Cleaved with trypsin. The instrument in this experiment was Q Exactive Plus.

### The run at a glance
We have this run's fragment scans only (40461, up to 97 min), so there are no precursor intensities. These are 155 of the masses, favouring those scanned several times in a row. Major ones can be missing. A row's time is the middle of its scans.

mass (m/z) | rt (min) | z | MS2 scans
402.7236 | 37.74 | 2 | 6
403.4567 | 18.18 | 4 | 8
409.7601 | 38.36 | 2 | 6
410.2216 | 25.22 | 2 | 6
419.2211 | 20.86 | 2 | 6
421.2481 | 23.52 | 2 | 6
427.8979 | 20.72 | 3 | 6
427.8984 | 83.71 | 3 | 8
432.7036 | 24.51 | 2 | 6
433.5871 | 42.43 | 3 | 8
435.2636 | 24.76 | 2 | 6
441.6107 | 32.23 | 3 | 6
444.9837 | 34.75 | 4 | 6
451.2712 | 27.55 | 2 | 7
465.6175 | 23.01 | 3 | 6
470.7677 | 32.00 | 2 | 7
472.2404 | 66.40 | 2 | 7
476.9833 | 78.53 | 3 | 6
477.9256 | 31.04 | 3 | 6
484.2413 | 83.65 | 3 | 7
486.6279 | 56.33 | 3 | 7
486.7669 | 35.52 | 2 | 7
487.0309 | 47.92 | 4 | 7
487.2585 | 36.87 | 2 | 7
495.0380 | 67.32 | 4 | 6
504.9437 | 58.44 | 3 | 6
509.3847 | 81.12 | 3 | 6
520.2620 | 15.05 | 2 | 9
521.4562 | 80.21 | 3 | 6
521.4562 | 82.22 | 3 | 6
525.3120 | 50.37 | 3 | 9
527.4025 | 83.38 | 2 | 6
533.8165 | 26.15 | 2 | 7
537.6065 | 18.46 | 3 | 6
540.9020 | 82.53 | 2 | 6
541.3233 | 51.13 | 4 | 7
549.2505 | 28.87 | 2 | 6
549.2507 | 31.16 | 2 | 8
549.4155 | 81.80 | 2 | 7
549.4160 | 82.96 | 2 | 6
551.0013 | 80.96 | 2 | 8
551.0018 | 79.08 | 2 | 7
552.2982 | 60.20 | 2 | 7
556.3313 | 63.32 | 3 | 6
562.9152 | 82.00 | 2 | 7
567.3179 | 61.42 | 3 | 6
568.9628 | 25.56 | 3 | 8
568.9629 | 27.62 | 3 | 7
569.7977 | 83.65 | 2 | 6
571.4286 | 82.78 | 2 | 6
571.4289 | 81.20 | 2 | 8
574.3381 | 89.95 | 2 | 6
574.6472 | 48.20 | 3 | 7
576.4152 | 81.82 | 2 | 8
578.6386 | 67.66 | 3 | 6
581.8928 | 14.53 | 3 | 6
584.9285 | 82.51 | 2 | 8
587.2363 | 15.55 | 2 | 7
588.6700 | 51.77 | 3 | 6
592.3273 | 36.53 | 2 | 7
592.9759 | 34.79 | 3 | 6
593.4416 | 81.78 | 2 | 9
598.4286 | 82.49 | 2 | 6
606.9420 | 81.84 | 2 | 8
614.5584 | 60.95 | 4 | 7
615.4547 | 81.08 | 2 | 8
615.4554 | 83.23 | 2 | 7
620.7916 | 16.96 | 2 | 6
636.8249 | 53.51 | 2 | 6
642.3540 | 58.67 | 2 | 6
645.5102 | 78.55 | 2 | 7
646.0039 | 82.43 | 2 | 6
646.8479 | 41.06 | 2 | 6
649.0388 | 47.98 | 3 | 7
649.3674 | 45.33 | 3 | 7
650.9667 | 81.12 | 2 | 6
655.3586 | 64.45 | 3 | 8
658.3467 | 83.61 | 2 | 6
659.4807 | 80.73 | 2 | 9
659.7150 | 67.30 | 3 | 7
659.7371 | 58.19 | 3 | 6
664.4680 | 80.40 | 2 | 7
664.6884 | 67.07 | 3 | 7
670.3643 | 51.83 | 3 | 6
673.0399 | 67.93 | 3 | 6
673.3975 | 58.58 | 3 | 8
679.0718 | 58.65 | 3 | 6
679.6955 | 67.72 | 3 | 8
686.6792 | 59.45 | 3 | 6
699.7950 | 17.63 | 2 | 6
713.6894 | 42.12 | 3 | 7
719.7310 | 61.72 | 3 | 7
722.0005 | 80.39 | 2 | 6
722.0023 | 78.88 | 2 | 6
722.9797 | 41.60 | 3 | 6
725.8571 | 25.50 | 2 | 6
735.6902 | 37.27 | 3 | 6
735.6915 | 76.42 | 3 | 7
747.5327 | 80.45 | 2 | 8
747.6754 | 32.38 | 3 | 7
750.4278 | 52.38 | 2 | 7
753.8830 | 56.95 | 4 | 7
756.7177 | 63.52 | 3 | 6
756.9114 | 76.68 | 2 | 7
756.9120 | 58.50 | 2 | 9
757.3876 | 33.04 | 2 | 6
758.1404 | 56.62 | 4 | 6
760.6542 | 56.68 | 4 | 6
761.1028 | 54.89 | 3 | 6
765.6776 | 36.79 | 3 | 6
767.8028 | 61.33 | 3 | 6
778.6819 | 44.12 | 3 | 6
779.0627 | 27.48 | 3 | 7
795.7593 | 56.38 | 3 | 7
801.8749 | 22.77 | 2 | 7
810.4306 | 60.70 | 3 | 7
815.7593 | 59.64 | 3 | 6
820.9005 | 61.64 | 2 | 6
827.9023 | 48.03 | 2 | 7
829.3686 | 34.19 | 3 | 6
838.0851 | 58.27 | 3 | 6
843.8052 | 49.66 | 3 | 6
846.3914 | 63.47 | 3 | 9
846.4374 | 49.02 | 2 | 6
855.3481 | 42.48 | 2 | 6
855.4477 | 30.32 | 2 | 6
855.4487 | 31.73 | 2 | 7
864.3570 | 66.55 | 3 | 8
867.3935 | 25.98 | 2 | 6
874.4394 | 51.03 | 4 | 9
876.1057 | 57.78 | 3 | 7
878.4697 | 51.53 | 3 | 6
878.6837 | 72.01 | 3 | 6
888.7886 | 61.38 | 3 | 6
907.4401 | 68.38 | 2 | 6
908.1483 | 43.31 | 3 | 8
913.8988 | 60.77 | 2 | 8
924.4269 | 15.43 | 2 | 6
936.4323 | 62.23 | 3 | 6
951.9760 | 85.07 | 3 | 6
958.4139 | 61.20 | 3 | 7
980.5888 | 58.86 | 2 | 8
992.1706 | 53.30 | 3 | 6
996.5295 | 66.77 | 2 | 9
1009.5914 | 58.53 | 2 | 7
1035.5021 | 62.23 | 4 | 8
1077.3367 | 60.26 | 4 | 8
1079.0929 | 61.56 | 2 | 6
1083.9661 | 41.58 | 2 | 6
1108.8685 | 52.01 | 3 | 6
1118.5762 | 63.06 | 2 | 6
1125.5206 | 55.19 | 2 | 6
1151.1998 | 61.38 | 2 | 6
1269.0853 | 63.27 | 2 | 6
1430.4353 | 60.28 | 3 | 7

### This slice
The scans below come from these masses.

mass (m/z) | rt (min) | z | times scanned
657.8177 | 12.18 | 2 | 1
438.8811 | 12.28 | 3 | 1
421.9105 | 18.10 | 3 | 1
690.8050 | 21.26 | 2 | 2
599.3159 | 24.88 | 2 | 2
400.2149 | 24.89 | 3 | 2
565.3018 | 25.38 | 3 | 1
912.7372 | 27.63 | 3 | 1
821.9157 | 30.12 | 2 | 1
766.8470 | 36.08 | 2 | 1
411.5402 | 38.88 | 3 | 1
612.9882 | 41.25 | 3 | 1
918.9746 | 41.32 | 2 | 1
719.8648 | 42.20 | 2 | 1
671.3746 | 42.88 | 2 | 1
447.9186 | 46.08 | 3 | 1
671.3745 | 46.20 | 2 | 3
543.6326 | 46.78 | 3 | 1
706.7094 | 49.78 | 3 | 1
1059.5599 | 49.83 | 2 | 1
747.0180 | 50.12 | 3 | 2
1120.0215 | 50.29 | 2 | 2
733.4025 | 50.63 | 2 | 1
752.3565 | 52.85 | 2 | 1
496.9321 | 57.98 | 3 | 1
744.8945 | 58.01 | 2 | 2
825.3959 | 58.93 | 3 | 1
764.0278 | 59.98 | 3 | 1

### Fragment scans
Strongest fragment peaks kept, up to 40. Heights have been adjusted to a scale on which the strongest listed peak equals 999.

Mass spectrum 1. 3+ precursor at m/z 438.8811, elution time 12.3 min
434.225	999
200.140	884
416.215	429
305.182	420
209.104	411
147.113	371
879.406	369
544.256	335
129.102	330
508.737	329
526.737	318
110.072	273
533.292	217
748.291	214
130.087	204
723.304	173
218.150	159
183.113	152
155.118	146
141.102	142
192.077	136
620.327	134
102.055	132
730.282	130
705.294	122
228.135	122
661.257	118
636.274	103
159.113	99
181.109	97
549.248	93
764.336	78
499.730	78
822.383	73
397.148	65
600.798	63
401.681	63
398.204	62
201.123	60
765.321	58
Peptide: NIAHGSDSVESAK
Estimated confidence: 0.99
Peak labels: 434.23 y4; 200.14 a2; 416.22 y4-H2O; 305.18 y3; 209.10 y4-NH3(2+); 147.11 y1; 879.41 y9; 544.26 y11(2+); 129.10 y1-H2O; 508.74 y10(2+); 110.07 imm H; 533.29 y5; 130.09 y1-NH3; 218.15 y2; 620.33 y6; 102.06 imm E; 228.14 b2; 549.25 b11(2+); 764.34 b8-H2O; 499.73 y10-H2O(2+); 822.38 y8; 397.15 internal-HGSD; 600.80 y12(2+); 201.12 y2-NH3; 765.32 b8-NH3

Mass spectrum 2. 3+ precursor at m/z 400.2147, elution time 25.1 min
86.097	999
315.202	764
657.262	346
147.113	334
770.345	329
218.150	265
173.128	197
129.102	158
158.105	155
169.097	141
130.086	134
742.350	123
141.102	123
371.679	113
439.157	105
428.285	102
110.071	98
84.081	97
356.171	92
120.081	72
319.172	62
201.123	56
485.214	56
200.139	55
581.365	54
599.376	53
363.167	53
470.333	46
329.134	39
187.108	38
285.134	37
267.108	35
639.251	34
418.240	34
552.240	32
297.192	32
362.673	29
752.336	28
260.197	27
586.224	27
Peptide: AFHEGDLLPAK as its M+1 isotope
Estimated confidence: 0.99
Peak labels: 86.10 imm L/I; 315.20 y3; 657.26 b6; 147.11 y1; 770.35 b7; 218.15 y2; 129.10 y1-H2O; 158.11 y3(2+); 169.10 internal-PA; 130.09 y1-NH3; 742.35 a7; 141.10 internal-PA-CO; 439.16 internal-HEGD; 428.29 y4; 110.07 imm H; 84.08 imm K-NH3; 356.17 b3; 120.08 imm F; 201.12 y2-NH3; 485.21 b4; 200.14 y2-H2O; 329.13 b6(2+); 285.13 internal-FH; 267.11 internal-HE; 639.25 b6-H2O; 297.19 y3-H2O; 752.34 b7-H2O

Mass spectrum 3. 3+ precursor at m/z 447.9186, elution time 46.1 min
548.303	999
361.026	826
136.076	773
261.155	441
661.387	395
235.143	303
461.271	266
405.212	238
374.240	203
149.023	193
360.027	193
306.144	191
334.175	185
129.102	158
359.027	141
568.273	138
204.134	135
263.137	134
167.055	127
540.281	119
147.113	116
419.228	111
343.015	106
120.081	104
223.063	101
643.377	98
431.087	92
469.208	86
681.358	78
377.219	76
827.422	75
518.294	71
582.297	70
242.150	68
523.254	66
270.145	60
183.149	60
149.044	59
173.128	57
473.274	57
Peptide: YVAAYLLSSLGGK
Estimated confidence: 0.99
Peak labels: 548.30 y6; 136.08 imm Y; 261.16 y3; 661.39 y7; 235.14 a2; 461.27 y5; 405.21 b4; 374.24 y4; 306.14 internal-AAY; 334.18 b3; 129.10 y1-H2O; 568.27 b5; 204.13 y2; 263.14 b2; 540.28 a5; 147.11 y1; 419.23 internal-AAYL; 643.38 y7-H2O; 681.36 b6; 377.22 a4; 242.15 internal-VAA

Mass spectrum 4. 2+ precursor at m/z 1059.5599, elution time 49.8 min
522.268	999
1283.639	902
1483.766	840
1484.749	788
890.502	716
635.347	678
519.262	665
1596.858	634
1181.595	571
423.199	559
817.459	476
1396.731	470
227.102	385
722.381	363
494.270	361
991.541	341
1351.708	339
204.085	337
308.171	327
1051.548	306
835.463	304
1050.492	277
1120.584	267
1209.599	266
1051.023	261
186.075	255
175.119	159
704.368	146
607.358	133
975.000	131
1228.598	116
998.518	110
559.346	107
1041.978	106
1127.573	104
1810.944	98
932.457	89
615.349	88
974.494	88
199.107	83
Peptide: unidentified

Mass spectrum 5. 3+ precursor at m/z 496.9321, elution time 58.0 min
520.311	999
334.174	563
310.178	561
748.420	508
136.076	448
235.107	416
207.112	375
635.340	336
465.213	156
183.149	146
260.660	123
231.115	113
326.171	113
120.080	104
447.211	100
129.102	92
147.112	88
Peptide: SFVMYILDPIYK
Estimated confidence: 0.99
Peak labels: 520.31 y4; 334.17 b3; 310.18 y2; 748.42 y6; 136.08 imm Y; 235.11 b2; 207.11 a2; 635.34 y5; 465.21 b4; 260.66 y4(2+); 231.12 internal-VM; 326.17 internal-LDP; 120.08 imm F; 129.10 y1-H2O; 147.11 y1

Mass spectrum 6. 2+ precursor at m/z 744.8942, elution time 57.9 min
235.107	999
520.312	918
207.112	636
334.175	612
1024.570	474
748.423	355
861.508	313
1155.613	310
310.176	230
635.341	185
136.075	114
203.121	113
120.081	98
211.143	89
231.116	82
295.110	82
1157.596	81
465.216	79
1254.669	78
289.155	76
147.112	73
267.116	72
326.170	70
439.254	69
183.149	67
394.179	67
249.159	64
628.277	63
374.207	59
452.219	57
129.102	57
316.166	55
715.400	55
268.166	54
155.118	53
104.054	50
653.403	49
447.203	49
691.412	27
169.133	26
The same neutral mass as scan 5, in a different charge state and at about the same time. Recurring here: that scan's b2, b3, b4, y1, y2, y4, y5 and y6.
Peptide: SFVMYILDPIYK
Estimated confidence: 0.99
Peak labels: 235.11 b2; 520.31 y4; 207.11 a2; 334.18 b3; 1024.57 y8; 748.42 y6; 861.51 y7; 1155.61 y9; 310.18 y2; 635.34 y5; 136.08 imm Y; 203.12 internal-VM-CO; 120.08 imm F; 211.14 internal-PI; 231.12 internal-VM; 295.11 internal-MY; 465.22 b4; 1254.67 y10; 147.11 y1; 267.12 internal-MY-CO; 326.17 internal-LDP; 439.25 internal-ILDP; 183.15 internal-PI-CO; 394.18 internal-VMY; 628.28 b5; 374.21 internal-PIY; 129.10 y1-H2O; 316.17 b3-H2O; 104.05 imm M; 447.20 b4-H2O

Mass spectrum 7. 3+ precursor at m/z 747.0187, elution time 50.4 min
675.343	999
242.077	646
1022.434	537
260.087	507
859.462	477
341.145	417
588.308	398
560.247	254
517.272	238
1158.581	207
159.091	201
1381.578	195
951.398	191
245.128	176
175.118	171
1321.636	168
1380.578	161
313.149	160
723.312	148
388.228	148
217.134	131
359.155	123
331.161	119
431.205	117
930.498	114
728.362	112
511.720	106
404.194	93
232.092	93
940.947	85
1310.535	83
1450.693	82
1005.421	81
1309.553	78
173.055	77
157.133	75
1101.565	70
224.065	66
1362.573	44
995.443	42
Peptide: DGSVPFWEYGGNAIASAENVR
Estimated confidence: 0.99
Peak labels: 675.34 y6; 242.08 b3-H2O; 260.09 b3; 859.46 y8; 341.15 b4-H2O; 588.31 y5; 560.25 internal-PFWE; 517.27 y4; 1158.58 y12; 159.09 imm W; 1381.58 b13 iso1; 245.13 internal-PF; 175.12 y1; 1321.64 y13; 1380.58 b13; 723.31 internal-PFWEY; 388.23 y3; 217.13 internal-PF-CO; 359.16 b4; 331.16 a4; 431.21 internal-PFW; 930.50 y9; 728.36 y7-H2O; 232.09 a3; 940.95 y17(2+); 1450.69 y14; 1309.55 b12; 173.06 b2; 1101.57 y11; 1362.57 b13-H2O

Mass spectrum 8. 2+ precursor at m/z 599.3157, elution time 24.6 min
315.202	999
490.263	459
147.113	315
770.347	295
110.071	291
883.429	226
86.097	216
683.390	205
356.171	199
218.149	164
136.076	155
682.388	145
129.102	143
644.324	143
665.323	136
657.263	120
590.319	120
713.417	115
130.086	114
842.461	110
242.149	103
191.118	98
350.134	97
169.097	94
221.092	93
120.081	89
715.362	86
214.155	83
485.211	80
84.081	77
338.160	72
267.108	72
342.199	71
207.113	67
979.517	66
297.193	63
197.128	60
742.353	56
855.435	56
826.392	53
Peptide: AFHEGDLLPAK
Estimated confidence: 0.99
Peak labels: 315.20 y3; 490.26 y9(2+); 147.11 y1; 770.35 b7; 110.07 imm H; 883.43 b8; 86.10 imm L/I; 356.17 b3; 218.15 y2; 129.10 y1-H2O; 657.26 b6; 713.42 y7; 130.09 y1-NH3; 842.46 y8; 191.12 a2; 169.10 internal-PA; 120.08 imm F; 485.21 b4; 84.08 imm K-NH3; 338.16 b3-H2O; 267.11 internal-HE; 342.20 internal-DLL; 979.52 y9; 297.19 y3-H2O; 742.35 a7; 855.44 a8

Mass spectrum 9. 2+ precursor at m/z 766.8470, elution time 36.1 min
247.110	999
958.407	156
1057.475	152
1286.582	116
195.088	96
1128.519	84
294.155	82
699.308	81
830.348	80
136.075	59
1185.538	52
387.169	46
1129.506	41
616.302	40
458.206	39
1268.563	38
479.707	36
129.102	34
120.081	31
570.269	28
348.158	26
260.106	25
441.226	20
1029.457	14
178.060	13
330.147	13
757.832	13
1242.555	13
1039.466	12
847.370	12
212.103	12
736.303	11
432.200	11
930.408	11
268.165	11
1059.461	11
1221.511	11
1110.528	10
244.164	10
Peptide: GHVFEEMQVAGTPM
Estimated confidence: 0.99
Peak labels: 247.11 y2; 958.41 b8; 1057.48 b9; 1286.58 b12; 195.09 b2; 1128.52 b10; 294.16 b3; 699.31 b6; 830.35 b7; 1185.54 b11; 387.17 y4-H2O; 458.21 y5-H2O; 1268.56 b12-H2O; 479.71 b8(2+); 120.08 imm F; 570.27 b5; 348.16 y3; 260.11 internal-MQ; 441.23 b4; 330.15 y3-H2O; 1039.47 b9-H2O; 930.41 a8

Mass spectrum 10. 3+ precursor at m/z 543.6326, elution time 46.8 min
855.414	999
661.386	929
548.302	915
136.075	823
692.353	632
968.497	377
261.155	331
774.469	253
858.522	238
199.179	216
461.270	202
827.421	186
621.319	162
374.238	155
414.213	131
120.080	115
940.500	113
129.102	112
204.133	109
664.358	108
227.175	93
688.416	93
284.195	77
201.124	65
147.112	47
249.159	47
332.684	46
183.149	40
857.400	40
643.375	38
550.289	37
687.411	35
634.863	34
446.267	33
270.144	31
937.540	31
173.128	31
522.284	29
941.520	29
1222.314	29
Against scan 3, this peptide measures about 287.14 Da heavier. Recurring here: that scan's y1, y2, y3, y4, y5, y6 and y7. Shifted by that mass: scan 3's b3 to 621.32 (b5 here), b4 to 692.35 (b6 here), b5 to 855.41 (b7 here), b6 to 968.50 (b8 here).
Peptide: MRYVAAYLLSSLGGK
Estimated confidence: 0.99
Peak labels: 855.41 b7; 661.39 y7; 548.30 y6; 136.08 imm Y; 692.35 b6; 968.50 b8; 261.16 y3; 774.47 y8; 199.18 internal-LL-CO; 461.27 y5; 827.42 a7; 621.32 b5; 374.24 y4; 940.50 a8; 129.10 y1-H2O; 204.13 y2; 664.36 a6; 227.18 internal-LL; 201.12 internal-LS; 147.11 y1; 643.38 y7-H2O; 937.54 y9; 173.13 internal-LS-CO

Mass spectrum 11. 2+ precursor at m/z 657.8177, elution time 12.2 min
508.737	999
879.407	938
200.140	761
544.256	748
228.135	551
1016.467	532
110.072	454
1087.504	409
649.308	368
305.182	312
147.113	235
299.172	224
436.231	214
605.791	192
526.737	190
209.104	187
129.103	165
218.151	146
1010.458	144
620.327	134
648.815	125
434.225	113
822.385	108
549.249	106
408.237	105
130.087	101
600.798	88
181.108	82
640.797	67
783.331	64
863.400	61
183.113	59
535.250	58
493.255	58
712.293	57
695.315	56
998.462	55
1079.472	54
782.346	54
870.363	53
Same neutral mass as scan 1, at another charge and at about the same time. The peaks in common include scan 1's y3, y4, y6, y8, y9, y10(2+), y11(2+) and y12(2+).
Peptide: NIAHGSDSVESAK
Estimated confidence: 0.99
Peak labels: 508.74 y10(2+); 879.41 y9; 200.14 a2; 544.26 y11(2+); 228.14 b2; 1016.47 y10; 110.07 imm H; 1087.50 y11; 649.31 prec-NH3(2+); 305.18 y3; 147.11 y1; 299.17 b3; 436.23 b4; 209.10 internal-AH; 129.10 y1-H2O; 218.15 y2; 1010.46 b10; 620.33 y6; 648.82 prec-H2O(2+); 434.23 y4; 822.39 y8; 549.25 b11(2+); 408.24 a4; 130.09 y1-NH3; 600.80 y12(2+); 181.11 internal-AH-CO; 863.40 b9-H2O; 535.25 y11-H2O(2+); 493.26 b5; 695.32 b7; 998.46 y10-H2O; 1079.47 b11-H2O; 782.35 b8

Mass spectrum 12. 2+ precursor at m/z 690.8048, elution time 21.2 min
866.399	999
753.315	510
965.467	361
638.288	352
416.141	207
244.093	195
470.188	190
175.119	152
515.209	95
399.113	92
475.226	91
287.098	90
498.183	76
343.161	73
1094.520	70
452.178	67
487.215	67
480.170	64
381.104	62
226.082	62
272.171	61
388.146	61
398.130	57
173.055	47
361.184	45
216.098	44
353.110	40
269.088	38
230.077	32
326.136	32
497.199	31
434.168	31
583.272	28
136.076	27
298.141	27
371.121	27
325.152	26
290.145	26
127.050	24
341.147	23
Peptide: GDNEVIDYNGER
Estimated confidence: 0.99
Peak labels: 866.40 y7; 753.32 y6; 965.47 y8; 638.29 y5; 416.14 b4; 244.09 internal-NE; 175.12 y1; 515.21 b5; 399.11 b4-NH3; 475.23 y4; 287.10 b3; 498.18 b5-NH3; 343.16 internal-NEV; 1094.52 y9; 487.22 a5; 226.08 internal-NE-H2O; 388.15 a4; 398.13 b4-H2O; 173.06 b2; 361.18 y3; 216.10 internal-NE-CO; 269.09 b3-H2O; 230.08 internal-DN; 497.20 b5-H2O; 136.08 imm Y; 325.15 internal-NEV-H2O

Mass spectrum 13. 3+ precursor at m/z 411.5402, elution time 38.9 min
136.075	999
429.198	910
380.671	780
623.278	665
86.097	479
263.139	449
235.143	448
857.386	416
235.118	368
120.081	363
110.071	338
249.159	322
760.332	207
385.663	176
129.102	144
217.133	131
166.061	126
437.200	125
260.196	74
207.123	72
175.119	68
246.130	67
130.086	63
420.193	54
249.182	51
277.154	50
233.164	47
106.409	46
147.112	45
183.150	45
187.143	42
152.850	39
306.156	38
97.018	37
Peptide: VYLPHWMMR
Estimated confidence: 0.99
Peak labels: 136.08 imm Y; 429.20 y6(2+); 380.67 y5(2+); 623.28 y4; 86.10 imm L/I; 263.14 b2; 235.14 a2; 857.39 y6; 235.12 internal-PH; 110.07 imm H; 249.16 internal-YL-CO; 760.33 y5; 437.20 y3; 207.12 internal-PH-CO; 175.12 y1; 277.15 internal-YL; 306.16 y2

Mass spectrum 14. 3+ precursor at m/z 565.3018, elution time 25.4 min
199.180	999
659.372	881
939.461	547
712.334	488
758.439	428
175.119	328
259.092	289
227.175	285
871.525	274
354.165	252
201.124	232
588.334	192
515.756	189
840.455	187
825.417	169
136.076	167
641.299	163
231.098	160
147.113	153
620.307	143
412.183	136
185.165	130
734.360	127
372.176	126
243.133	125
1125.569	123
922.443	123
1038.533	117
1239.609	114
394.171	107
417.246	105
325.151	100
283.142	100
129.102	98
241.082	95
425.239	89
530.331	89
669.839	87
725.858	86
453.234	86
Peptide: IIEVNSVNIANENHK
Estimated confidence: 0.99
Peak labels: 199.18 a2; 939.46 y8; 712.33 y6; 227.18 b2; 825.42 y7; 641.30 y5; 147.11 y1; 620.31 y11(2+); 734.36 y13(2+); 243.13 internal-IE; 1125.57 y10; 922.44 y8-NH3; 1038.53 y9; 1239.61 y11; 129.10 y1-H2O; 669.84 y12(2+); 725.86 y13-NH3(2+)

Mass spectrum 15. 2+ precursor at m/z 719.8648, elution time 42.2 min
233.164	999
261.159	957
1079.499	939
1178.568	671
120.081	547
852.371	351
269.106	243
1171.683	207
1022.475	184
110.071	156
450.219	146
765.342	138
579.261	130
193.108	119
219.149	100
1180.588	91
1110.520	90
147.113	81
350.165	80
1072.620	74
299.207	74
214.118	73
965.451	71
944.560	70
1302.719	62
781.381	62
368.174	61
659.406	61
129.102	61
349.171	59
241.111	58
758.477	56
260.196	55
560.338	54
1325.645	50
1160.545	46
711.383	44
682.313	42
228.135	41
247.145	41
Peptide: LFVGGLSWETSDK
Estimated confidence: 0.99
Peak labels: 233.16 a2; 261.16 b2; 1079.50 y10; 1178.57 y11; 120.08 imm F; 852.37 y7; 1022.48 y9; 450.22 y4; 765.34 y6; 579.26 y5; 219.15 internal-FV-CO; 147.11 y1; 214.12 internal-VGG; 965.45 y8; 129.10 y1-H2O; 349.17 y3; 1325.65 y12; 228.14 internal-GGL; 247.15 internal-FV
Further peaks fit a co-eluting peptide: HMVQWVVSNVLK, charge 2, m/z 720.39; its peaks: 260.20 y2; 269.11 b2; 368.17 b3; 560.34 y5; 659.41 y6; 682.31 b5; 758.48 y7; 781.38 b6; 944.56 y8; 1072.62 y9; 1171.68 y10; 1180.59 b10; 1302.72 y11

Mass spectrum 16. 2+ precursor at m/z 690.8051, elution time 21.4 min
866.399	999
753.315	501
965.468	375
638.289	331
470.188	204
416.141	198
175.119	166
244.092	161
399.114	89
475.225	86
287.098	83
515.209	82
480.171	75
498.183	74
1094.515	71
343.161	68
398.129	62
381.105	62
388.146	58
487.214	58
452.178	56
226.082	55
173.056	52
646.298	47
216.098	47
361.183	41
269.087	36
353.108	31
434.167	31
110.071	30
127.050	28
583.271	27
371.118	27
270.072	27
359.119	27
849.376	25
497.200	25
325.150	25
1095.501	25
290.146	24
The same precursor as scan 12 and at about the same time. Recurring here: that scan's y1, y3, y4, y5, y6, y7, y8 and y9.
Peptide: GDNEVIDYNGER
Estimated confidence: 0.99
Peak labels: 866.40 y7; 753.32 y6; 965.47 y8; 638.29 y5; 416.14 b4; 175.12 y1; 244.09 internal-NE; 399.11 b4-NH3; 475.23 y4; 287.10 b3; 515.21 b5; 498.18 b5-NH3; 1094.52 y9; 343.16 internal-NEV; 398.13 b4-H2O; 388.15 a4; 487.21 a5; 226.08 internal-NE-H2O; 173.06 b2; 216.10 internal-NE-CO; 361.18 y3; 269.09 b3-H2O; 270.07 b3-NH3; 359.12 internal-DNE; 849.38 y7-NH3; 497.20 b5-H2O; 325.15 internal-NEV-H2O

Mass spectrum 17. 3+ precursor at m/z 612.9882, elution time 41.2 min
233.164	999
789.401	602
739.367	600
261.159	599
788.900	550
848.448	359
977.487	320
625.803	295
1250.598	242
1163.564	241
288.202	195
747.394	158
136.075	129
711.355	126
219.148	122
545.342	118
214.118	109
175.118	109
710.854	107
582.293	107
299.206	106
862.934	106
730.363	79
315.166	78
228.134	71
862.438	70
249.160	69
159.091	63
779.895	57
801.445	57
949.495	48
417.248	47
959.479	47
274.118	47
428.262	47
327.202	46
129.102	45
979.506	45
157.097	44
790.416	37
Relative to scan 15, this peptide measures about 398.23 Da heavier. The peaks in common include scan 15's b2. Shifted by that mass: scan 15's y1 to 545.34 (y4 here), y3 to 747.39 (y6 here), y4 to 848.45 (y7 here), y5 to 977.49 (y8 here), y6 to 1163.56 (y9 here).
Peptide: LFVGGLSWETSDKELR
Estimated confidence: 0.99
Peak labels: 233.16 a2; 789.40 y14(2+) iso1; 739.37 y13(2+); 261.16 b2; 788.90 y14(2+); 848.45 y7; 977.49 y8; 625.80 y10(2+); 1250.60 y10; 1163.56 y9; 288.20 y2; 747.39 y6; 711.36 b13(2+) iso1; 545.34 y4; 214.12 internal-VGG; 175.12 y1; 710.85 b13(2+); 582.29 y9(2+); 862.93 y15(2+) iso1; 730.36 y6-NH3; 315.17 internal-GGLS; 228.13 internal-GGL; 862.44 y15(2+); 159.09 imm W; 779.90 y14-H2O(2+); 417.25 b4; 959.48 y8-H2O; 274.12 internal-SW; 327.20 internal-VGGL; 129.10 internal-VG-CO; 157.10 internal-VG

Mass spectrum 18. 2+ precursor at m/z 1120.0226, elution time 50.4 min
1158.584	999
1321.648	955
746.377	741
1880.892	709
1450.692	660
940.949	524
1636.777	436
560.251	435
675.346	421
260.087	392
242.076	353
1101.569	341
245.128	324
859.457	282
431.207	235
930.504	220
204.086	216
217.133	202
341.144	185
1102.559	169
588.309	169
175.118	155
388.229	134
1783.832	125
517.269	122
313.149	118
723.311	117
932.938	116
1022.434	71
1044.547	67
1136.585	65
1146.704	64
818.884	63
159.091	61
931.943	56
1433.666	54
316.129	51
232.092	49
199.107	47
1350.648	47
Same neutral mass as scan 7, in a different charge state and at about the same time. Shared peaks include scan 7's y6, y8, y9, y11, y12, y13, y14 and y17(2+).
Peptide: DGSVPFWEYGGNAIASAENVR
Estimated confidence: 0.99
Peak labels: 1158.58 y12; 1321.65 y13; 746.38 y7; 1880.89 y17; 1450.69 y14; 940.95 y17(2+); 1636.78 y15; 560.25 internal-PFWE; 675.35 y6; 260.09 b3; 242.08 b3-H2O; 1101.57 y11; 245.13 internal-PF; 859.46 y8; 431.21 internal-PFW; 930.50 y9; 217.13 internal-PF-CO; 341.14 b4-H2O; 588.31 y5; 175.12 y1; 388.23 y3; 1783.83 y16; 517.27 y4; 723.31 internal-PFWEY; 1044.55 y10; 818.88 y15(2+); 159.09 imm W; 931.94 y17-H2O(2+); 1433.67 y14-NH3; 316.13 internal-WE; 232.09 a3

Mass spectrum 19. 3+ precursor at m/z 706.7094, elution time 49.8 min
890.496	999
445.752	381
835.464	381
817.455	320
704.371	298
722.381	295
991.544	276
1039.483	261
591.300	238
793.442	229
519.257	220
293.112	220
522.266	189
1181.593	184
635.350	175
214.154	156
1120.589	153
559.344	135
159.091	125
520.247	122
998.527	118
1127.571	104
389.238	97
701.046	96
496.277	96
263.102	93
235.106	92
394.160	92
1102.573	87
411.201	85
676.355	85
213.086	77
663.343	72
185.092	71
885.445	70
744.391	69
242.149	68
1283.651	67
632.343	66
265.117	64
Peptide: no peptide assigned

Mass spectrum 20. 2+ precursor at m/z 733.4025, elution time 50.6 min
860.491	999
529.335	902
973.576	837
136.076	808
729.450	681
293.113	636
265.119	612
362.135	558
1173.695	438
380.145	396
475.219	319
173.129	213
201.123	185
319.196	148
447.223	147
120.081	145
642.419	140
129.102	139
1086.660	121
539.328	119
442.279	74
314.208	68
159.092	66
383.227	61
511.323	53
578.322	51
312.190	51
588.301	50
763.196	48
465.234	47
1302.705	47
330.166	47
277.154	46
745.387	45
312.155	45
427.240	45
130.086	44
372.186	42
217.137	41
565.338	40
Peptide: YESILMSLPLTAK
Estimated confidence: 0.99
Peak labels: 860.49 y8; 529.34 y5; 973.58 y9; 136.08 imm Y; 729.45 y7; 293.11 b2; 265.12 a2; 362.14 b3-H2O; 1173.70 y11; 380.15 b3; 475.22 b4-H2O; 201.12 y2-NH3; 319.20 y3; 642.42 y6; 129.10 y1-H2O; 1086.66 y10; 314.21 internal-SIL; 383.23 internal-PLTA; 511.32 y5-H2O; 312.19 internal-PLT; 588.30 b5-H2O; 330.17 internal-ESI; 312.16 internal-ESI-H2O; 130.09 y1-NH3

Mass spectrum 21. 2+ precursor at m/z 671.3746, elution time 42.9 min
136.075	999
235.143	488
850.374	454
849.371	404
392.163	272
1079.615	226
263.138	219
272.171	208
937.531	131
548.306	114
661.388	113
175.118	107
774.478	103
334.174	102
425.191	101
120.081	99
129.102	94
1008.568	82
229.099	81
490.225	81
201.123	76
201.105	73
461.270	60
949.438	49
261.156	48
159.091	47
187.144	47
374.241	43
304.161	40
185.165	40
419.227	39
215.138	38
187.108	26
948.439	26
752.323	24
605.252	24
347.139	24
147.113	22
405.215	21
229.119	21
The same neutral mass as scan 3, at another charge, but 3 min earlier. Recurring here: that scan's b3, b4, y1, y3, y4, y5, y6 and y7.
Peptide: YVAAYLLSSLGGK
Estimated confidence: 0.99
Peak labels: 136.08 imm Y; 235.14 a2; 1079.62 y11; 263.14 b2; 937.53 y9; 548.31 y6; 661.39 y7; 774.48 y8; 334.17 b3; 129.10 y1-H2O; 1008.57 y10; 201.12 internal-LS; 461.27 y5; 261.16 y3; 374.24 y4; 419.23 internal-AAYL; 187.11 y2-NH3; 147.11 y1; 405.22 b4

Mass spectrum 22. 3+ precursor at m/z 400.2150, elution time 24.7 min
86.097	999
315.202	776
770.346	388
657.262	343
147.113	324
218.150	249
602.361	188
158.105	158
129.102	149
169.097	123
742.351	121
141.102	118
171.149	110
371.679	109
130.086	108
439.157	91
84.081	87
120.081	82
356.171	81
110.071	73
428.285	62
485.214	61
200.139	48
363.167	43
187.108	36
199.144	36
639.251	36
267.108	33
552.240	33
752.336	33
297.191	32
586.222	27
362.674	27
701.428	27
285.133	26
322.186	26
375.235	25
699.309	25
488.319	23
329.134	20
Peptide: AFHEGDLLPAK as its M+1 isotope
Estimated confidence: 0.99
Peak labels: 86.10 imm L/I; 315.20 y3; 770.35 b7; 657.26 b6; 147.11 y1; 218.15 y2; 158.11 y3(2+); 129.10 y1-H2O; 169.10 internal-PA; 742.35 a7; 141.10 internal-PA-CO; 130.09 y1-NH3; 439.16 internal-HEGD; 84.08 imm K-NH3; 120.08 imm F; 356.17 b3; 110.07 imm H; 428.29 y4; 485.21 b4; 200.14 y2-H2O; 639.25 b6-H2O; 267.11 internal-HE; 752.34 b7-H2O; 297.19 y3-H2O; 285.13 internal-FH; 329.13 b6(2+)

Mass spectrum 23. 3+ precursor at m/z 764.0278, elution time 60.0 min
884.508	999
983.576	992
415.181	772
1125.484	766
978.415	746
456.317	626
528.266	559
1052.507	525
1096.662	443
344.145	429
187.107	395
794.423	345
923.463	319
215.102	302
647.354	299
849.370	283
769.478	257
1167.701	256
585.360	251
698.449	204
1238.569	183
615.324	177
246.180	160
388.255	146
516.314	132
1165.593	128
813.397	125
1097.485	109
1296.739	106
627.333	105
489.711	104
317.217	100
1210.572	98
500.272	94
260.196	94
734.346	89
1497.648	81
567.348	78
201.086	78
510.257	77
Peptide: VRGEEYDEFIEEFMQAAVK
Estimated confidence: 0.99
Peak labels: 1125.48 b9; 978.42 b8; 1052.51 y9; 794.42 y7; 923.46 y8; 647.35 y6; 849.37 b7; 1238.57 b10; 246.18 y2; 388.26 y4; 516.31 y5; 1165.59 y10; 1097.49 a9; 489.71 b8(2+); 317.22 y3; 1210.57 a10; 734.35 b6

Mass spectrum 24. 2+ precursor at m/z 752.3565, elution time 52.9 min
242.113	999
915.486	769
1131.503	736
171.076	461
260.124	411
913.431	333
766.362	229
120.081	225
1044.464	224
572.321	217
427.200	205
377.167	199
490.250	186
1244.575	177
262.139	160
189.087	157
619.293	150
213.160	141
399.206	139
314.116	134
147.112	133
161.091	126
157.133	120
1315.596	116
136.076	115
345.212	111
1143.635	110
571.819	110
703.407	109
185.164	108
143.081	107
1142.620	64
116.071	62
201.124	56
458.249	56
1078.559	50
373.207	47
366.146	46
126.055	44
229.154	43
Peptide: STAISMFFELDDK
Estimated confidence: 0.99
Peak labels: 242.11 b3-H2O; 1131.50 y9; 171.08 b2-H2O; 260.12 b3; 913.43 y7; 766.36 y6; 120.08 imm F; 1044.46 y8; 377.17 y3; 490.25 y4; 1244.58 y10; 262.14 y2; 189.09 b2; 619.29 y5; 147.11 y1; 161.09 a2; 345.21 a4; 201.12 internal-IS; 373.21 b4; 366.15 internal-SMF

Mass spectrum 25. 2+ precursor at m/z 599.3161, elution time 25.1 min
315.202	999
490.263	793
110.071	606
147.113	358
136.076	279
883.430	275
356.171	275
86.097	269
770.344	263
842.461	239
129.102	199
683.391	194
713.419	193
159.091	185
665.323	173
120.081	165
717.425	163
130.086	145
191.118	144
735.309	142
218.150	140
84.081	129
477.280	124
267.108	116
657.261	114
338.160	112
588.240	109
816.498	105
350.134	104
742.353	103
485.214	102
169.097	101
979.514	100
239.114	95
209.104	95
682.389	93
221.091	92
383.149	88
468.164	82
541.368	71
Same precursor as scan 8 and at about the same time. Shared peaks include that scan's b8, y1, y2, y3, y7, y8, y9 and y9(2+).
Peptide: AFHEGDLLPAK
Estimated confidence: 0.99
Peak labels: 315.20 y3; 490.26 y9(2+); 110.07 imm H; 147.11 y1; 883.43 b8; 356.17 b3; 86.10 imm L/I; 770.34 b7; 842.46 y8; 129.10 y1-H2O; 713.42 y7; 120.08 imm F; 130.09 y1-NH3; 191.12 a2; 218.15 y2; 84.08 imm K-NH3; 267.11 internal-HE; 657.26 b6; 338.16 b3-H2O; 742.35 a7; 485.21 b4; 169.10 internal-PA; 979.51 y9; 239.11 internal-HE-CO; 541.37 y5

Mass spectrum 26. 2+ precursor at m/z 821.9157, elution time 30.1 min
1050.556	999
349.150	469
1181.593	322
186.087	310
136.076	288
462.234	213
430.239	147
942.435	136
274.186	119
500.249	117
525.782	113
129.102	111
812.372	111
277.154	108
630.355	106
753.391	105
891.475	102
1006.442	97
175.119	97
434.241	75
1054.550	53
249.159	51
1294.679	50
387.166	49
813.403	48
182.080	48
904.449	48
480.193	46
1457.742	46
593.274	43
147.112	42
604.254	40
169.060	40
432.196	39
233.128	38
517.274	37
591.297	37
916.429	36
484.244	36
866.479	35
Peptide: GQYLMPSIGYGSNKK
Estimated confidence: 0.99
Peak labels: 1050.56 y10; 349.15 b3; 1181.59 y11; 186.09 b2; 136.08 imm Y; 462.23 b4; 525.78 y10(2+); 129.10 y1-H2O; 277.15 internal-YL; 753.39 y7; 434.24 a4; 249.16 internal-YL-CO; 1294.68 y12; 813.40 prec-NH3(2+); 1457.74 y13; 593.27 b5; 147.11 y1; 169.06 b2-NH3; 517.27 y10-NH3(2+); 591.30 y11(2+); 866.48 y8

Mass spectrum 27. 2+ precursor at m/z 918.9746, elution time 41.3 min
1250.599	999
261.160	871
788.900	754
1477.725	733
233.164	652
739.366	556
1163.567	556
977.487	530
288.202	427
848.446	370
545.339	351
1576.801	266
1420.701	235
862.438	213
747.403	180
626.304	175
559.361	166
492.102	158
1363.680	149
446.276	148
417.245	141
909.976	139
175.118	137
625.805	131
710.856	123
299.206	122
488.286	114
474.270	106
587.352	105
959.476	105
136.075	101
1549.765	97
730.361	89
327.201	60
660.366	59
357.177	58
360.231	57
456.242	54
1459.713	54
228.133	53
The same neutral mass as scan 17, at another charge and at about the same time. Shared peaks include scan 17's y7, y8, y9, y10, y10(2+), y13(2+), y14(2+) and y15(2+).
Peptide: LFVGGLSWETSDKELR
Estimated confidence: 0.99
Peak labels: 1250.60 y10; 261.16 b2; 788.90 y14(2+); 1477.73 y13; 233.16 a2; 739.37 y13(2+); 1163.57 y9; 977.49 y8; 288.20 y2; 848.45 y7; 545.34 y4; 1576.80 y14; 1420.70 b13; 862.44 y15(2+); 747.40 y6; 626.30 y10(2+) iso1; 559.36 a6; 1363.68 y11; 446.28 a5; 417.25 b4; 909.98 prec-H2O(2+); 175.12 y1; 625.81 y10(2+); 710.86 b13(2+); 474.27 b5; 587.35 b6; 959.48 y8-H2O; 327.20 internal-VGGL; 660.37 y5; 360.23 b3; 1459.71 y13-H2O; 228.13 internal-GGL

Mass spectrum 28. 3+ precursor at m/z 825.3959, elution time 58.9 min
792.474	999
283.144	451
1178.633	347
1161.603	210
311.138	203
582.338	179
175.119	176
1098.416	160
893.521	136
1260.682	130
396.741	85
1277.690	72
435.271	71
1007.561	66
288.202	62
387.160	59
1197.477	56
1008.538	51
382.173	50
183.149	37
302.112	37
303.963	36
Peptide: FYAEDGNWDVVGNNTPIFFIR
Estimated confidence: 0.99
Peak labels: 792.47 y6; 283.14 a2; 1178.63 y10; 1161.60 y10-NH3; 311.14 b2; 582.34 y4; 175.12 y1; 1098.42 b9; 893.52 y7; 1260.68 y11-NH3; 396.74 y6(2+); 1277.69 y11; 435.27 y3; 1007.56 y8; 288.20 y2; 387.16 internal-GNNT; 1197.48 b10; 382.17 b3; 302.11 internal-WD

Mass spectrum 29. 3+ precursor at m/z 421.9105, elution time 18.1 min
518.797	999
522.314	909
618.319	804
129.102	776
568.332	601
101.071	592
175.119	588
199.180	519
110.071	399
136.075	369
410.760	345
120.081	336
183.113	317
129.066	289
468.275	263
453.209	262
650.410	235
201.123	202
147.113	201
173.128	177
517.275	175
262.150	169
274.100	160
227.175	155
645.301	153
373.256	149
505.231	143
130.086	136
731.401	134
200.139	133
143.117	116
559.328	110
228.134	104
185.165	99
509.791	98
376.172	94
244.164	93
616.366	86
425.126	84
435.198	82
Peptide: GAVTN(+0.98)GLKPIHR
Estimated confidence: 0.99
Peak labels: 518.80 y9(2+); 522.31 y4; 568.33 y10(2+); 101.07 a2; 175.12 y1; 110.07 imm H; 410.76 y7(2+); 183.11 internal-VT-H2O; 129.07 b2; 468.28 y8(2+); 650.41 y5; 201.12 internal-VT; 173.13 internal-VT-CO; 200.14 a3; 559.33 y10-H2O(2+); 228.13 b3; 509.79 y9-H2O(2+)

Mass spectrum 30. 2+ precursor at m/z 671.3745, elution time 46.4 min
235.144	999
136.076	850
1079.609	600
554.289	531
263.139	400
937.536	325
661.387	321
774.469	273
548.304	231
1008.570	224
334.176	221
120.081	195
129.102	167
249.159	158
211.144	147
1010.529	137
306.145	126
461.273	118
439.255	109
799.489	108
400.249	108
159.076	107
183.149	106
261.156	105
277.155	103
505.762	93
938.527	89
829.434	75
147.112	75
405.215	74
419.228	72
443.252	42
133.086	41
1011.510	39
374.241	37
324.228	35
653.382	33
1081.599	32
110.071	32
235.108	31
Same precursor as scan 21, but 4 min later. Shared peaks include scan 21's y4, y5, y6, y7, y8, y9, y10 and y11.
Peptide: YVAAYLLSSLGGK
Estimated confidence: 0.99
Peak labels: 235.14 a2; 136.08 imm Y; 1079.61 y11; 263.14 b2; 937.54 y9; 661.39 y7; 774.47 y8; 548.30 y6; 1008.57 y10; 334.18 b3; 129.10 y1-H2O; 249.16 internal-YL-CO; 306.15 internal-AAY; 461.27 y5; 261.16 y3; 277.16 internal-YL; 147.11 y1; 405.22 b4; 419.23 internal-AAYL; 374.24 y4; 1081.60 b10; 235.11 internal-AY

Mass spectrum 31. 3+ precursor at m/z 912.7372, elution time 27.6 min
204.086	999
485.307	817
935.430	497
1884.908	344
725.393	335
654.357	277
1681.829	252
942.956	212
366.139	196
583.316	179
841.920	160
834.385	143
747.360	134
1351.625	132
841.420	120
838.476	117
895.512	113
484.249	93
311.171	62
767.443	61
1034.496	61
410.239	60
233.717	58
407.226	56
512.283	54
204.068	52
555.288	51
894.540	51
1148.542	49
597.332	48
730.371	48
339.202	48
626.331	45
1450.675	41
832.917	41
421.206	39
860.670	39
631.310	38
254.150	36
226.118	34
Peptide: ITGYVN(+1054.37)VTSGDEDALK
Estimated confidence: 0.90
Peak labels: 204.09 oxonium HexNAc; 935.43 y9; 1884.91 Y1; 1681.83 Y0; 942.96 Y1(2+); 366.14 oxonium HexHexNAc; 841.92 Y0(2+) iso1; 834.39 y8; 747.36 y7; 1351.63 b13; 841.42 Y0(2+); 1034.50 y10; 1148.54 y11; 730.37 b7-NH3; 1450.68 y14-NH3; 421.21 internal-TGYV; 631.31 b6-NH3; 254.15 b3-H2O

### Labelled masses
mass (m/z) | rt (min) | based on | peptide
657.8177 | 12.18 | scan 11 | NIAHGSDSVESAK
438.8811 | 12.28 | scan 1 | NIAHGSDSVESAK
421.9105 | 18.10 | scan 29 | GAVTN(+0.98)GLKPIHR
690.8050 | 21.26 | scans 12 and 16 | GDNEVIDYNGER
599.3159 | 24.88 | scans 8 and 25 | AFHEGDLLPAK
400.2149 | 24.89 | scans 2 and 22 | AFHEGDLLPAK as its M+1 isotope
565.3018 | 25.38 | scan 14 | IIEVNSVNIANENHK
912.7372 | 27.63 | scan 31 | ITGYVN(+1054.37)VTSGDEDALK
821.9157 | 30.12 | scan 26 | GQYLMPSIGYGSNKK
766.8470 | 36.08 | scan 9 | GHVFEEMQVAGTPM
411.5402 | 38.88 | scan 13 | VYLPHWMMR
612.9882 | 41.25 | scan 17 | LFVGGLSWETSDKELR
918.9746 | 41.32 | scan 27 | LFVGGLSWETSDKELR
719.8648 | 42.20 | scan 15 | LFVGGLSWETSDK
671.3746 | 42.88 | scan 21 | YVAAYLLSSLGGK
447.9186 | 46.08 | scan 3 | YVAAYLLSSLGGK
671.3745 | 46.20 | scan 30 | YVAAYLLSSLGGK
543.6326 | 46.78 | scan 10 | MRYVAAYLLSSLGGK
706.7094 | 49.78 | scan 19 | unlabelled
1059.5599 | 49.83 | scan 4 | unlabelled
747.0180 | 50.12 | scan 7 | DGSVPFWEYGGNAIASAENVR
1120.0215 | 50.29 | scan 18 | DGSVPFWEYGGNAIASAENVR
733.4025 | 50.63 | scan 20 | YESILMSLPLTAK
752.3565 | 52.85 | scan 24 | STAISMFFELDDK
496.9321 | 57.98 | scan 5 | SFVMYILDPIYK
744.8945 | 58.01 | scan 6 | SFVMYILDPIYK
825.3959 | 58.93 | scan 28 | FYAEDGNWDVVGNNTPIFFIR
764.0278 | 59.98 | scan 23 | VRGEEYDEFIEEFMQAAVK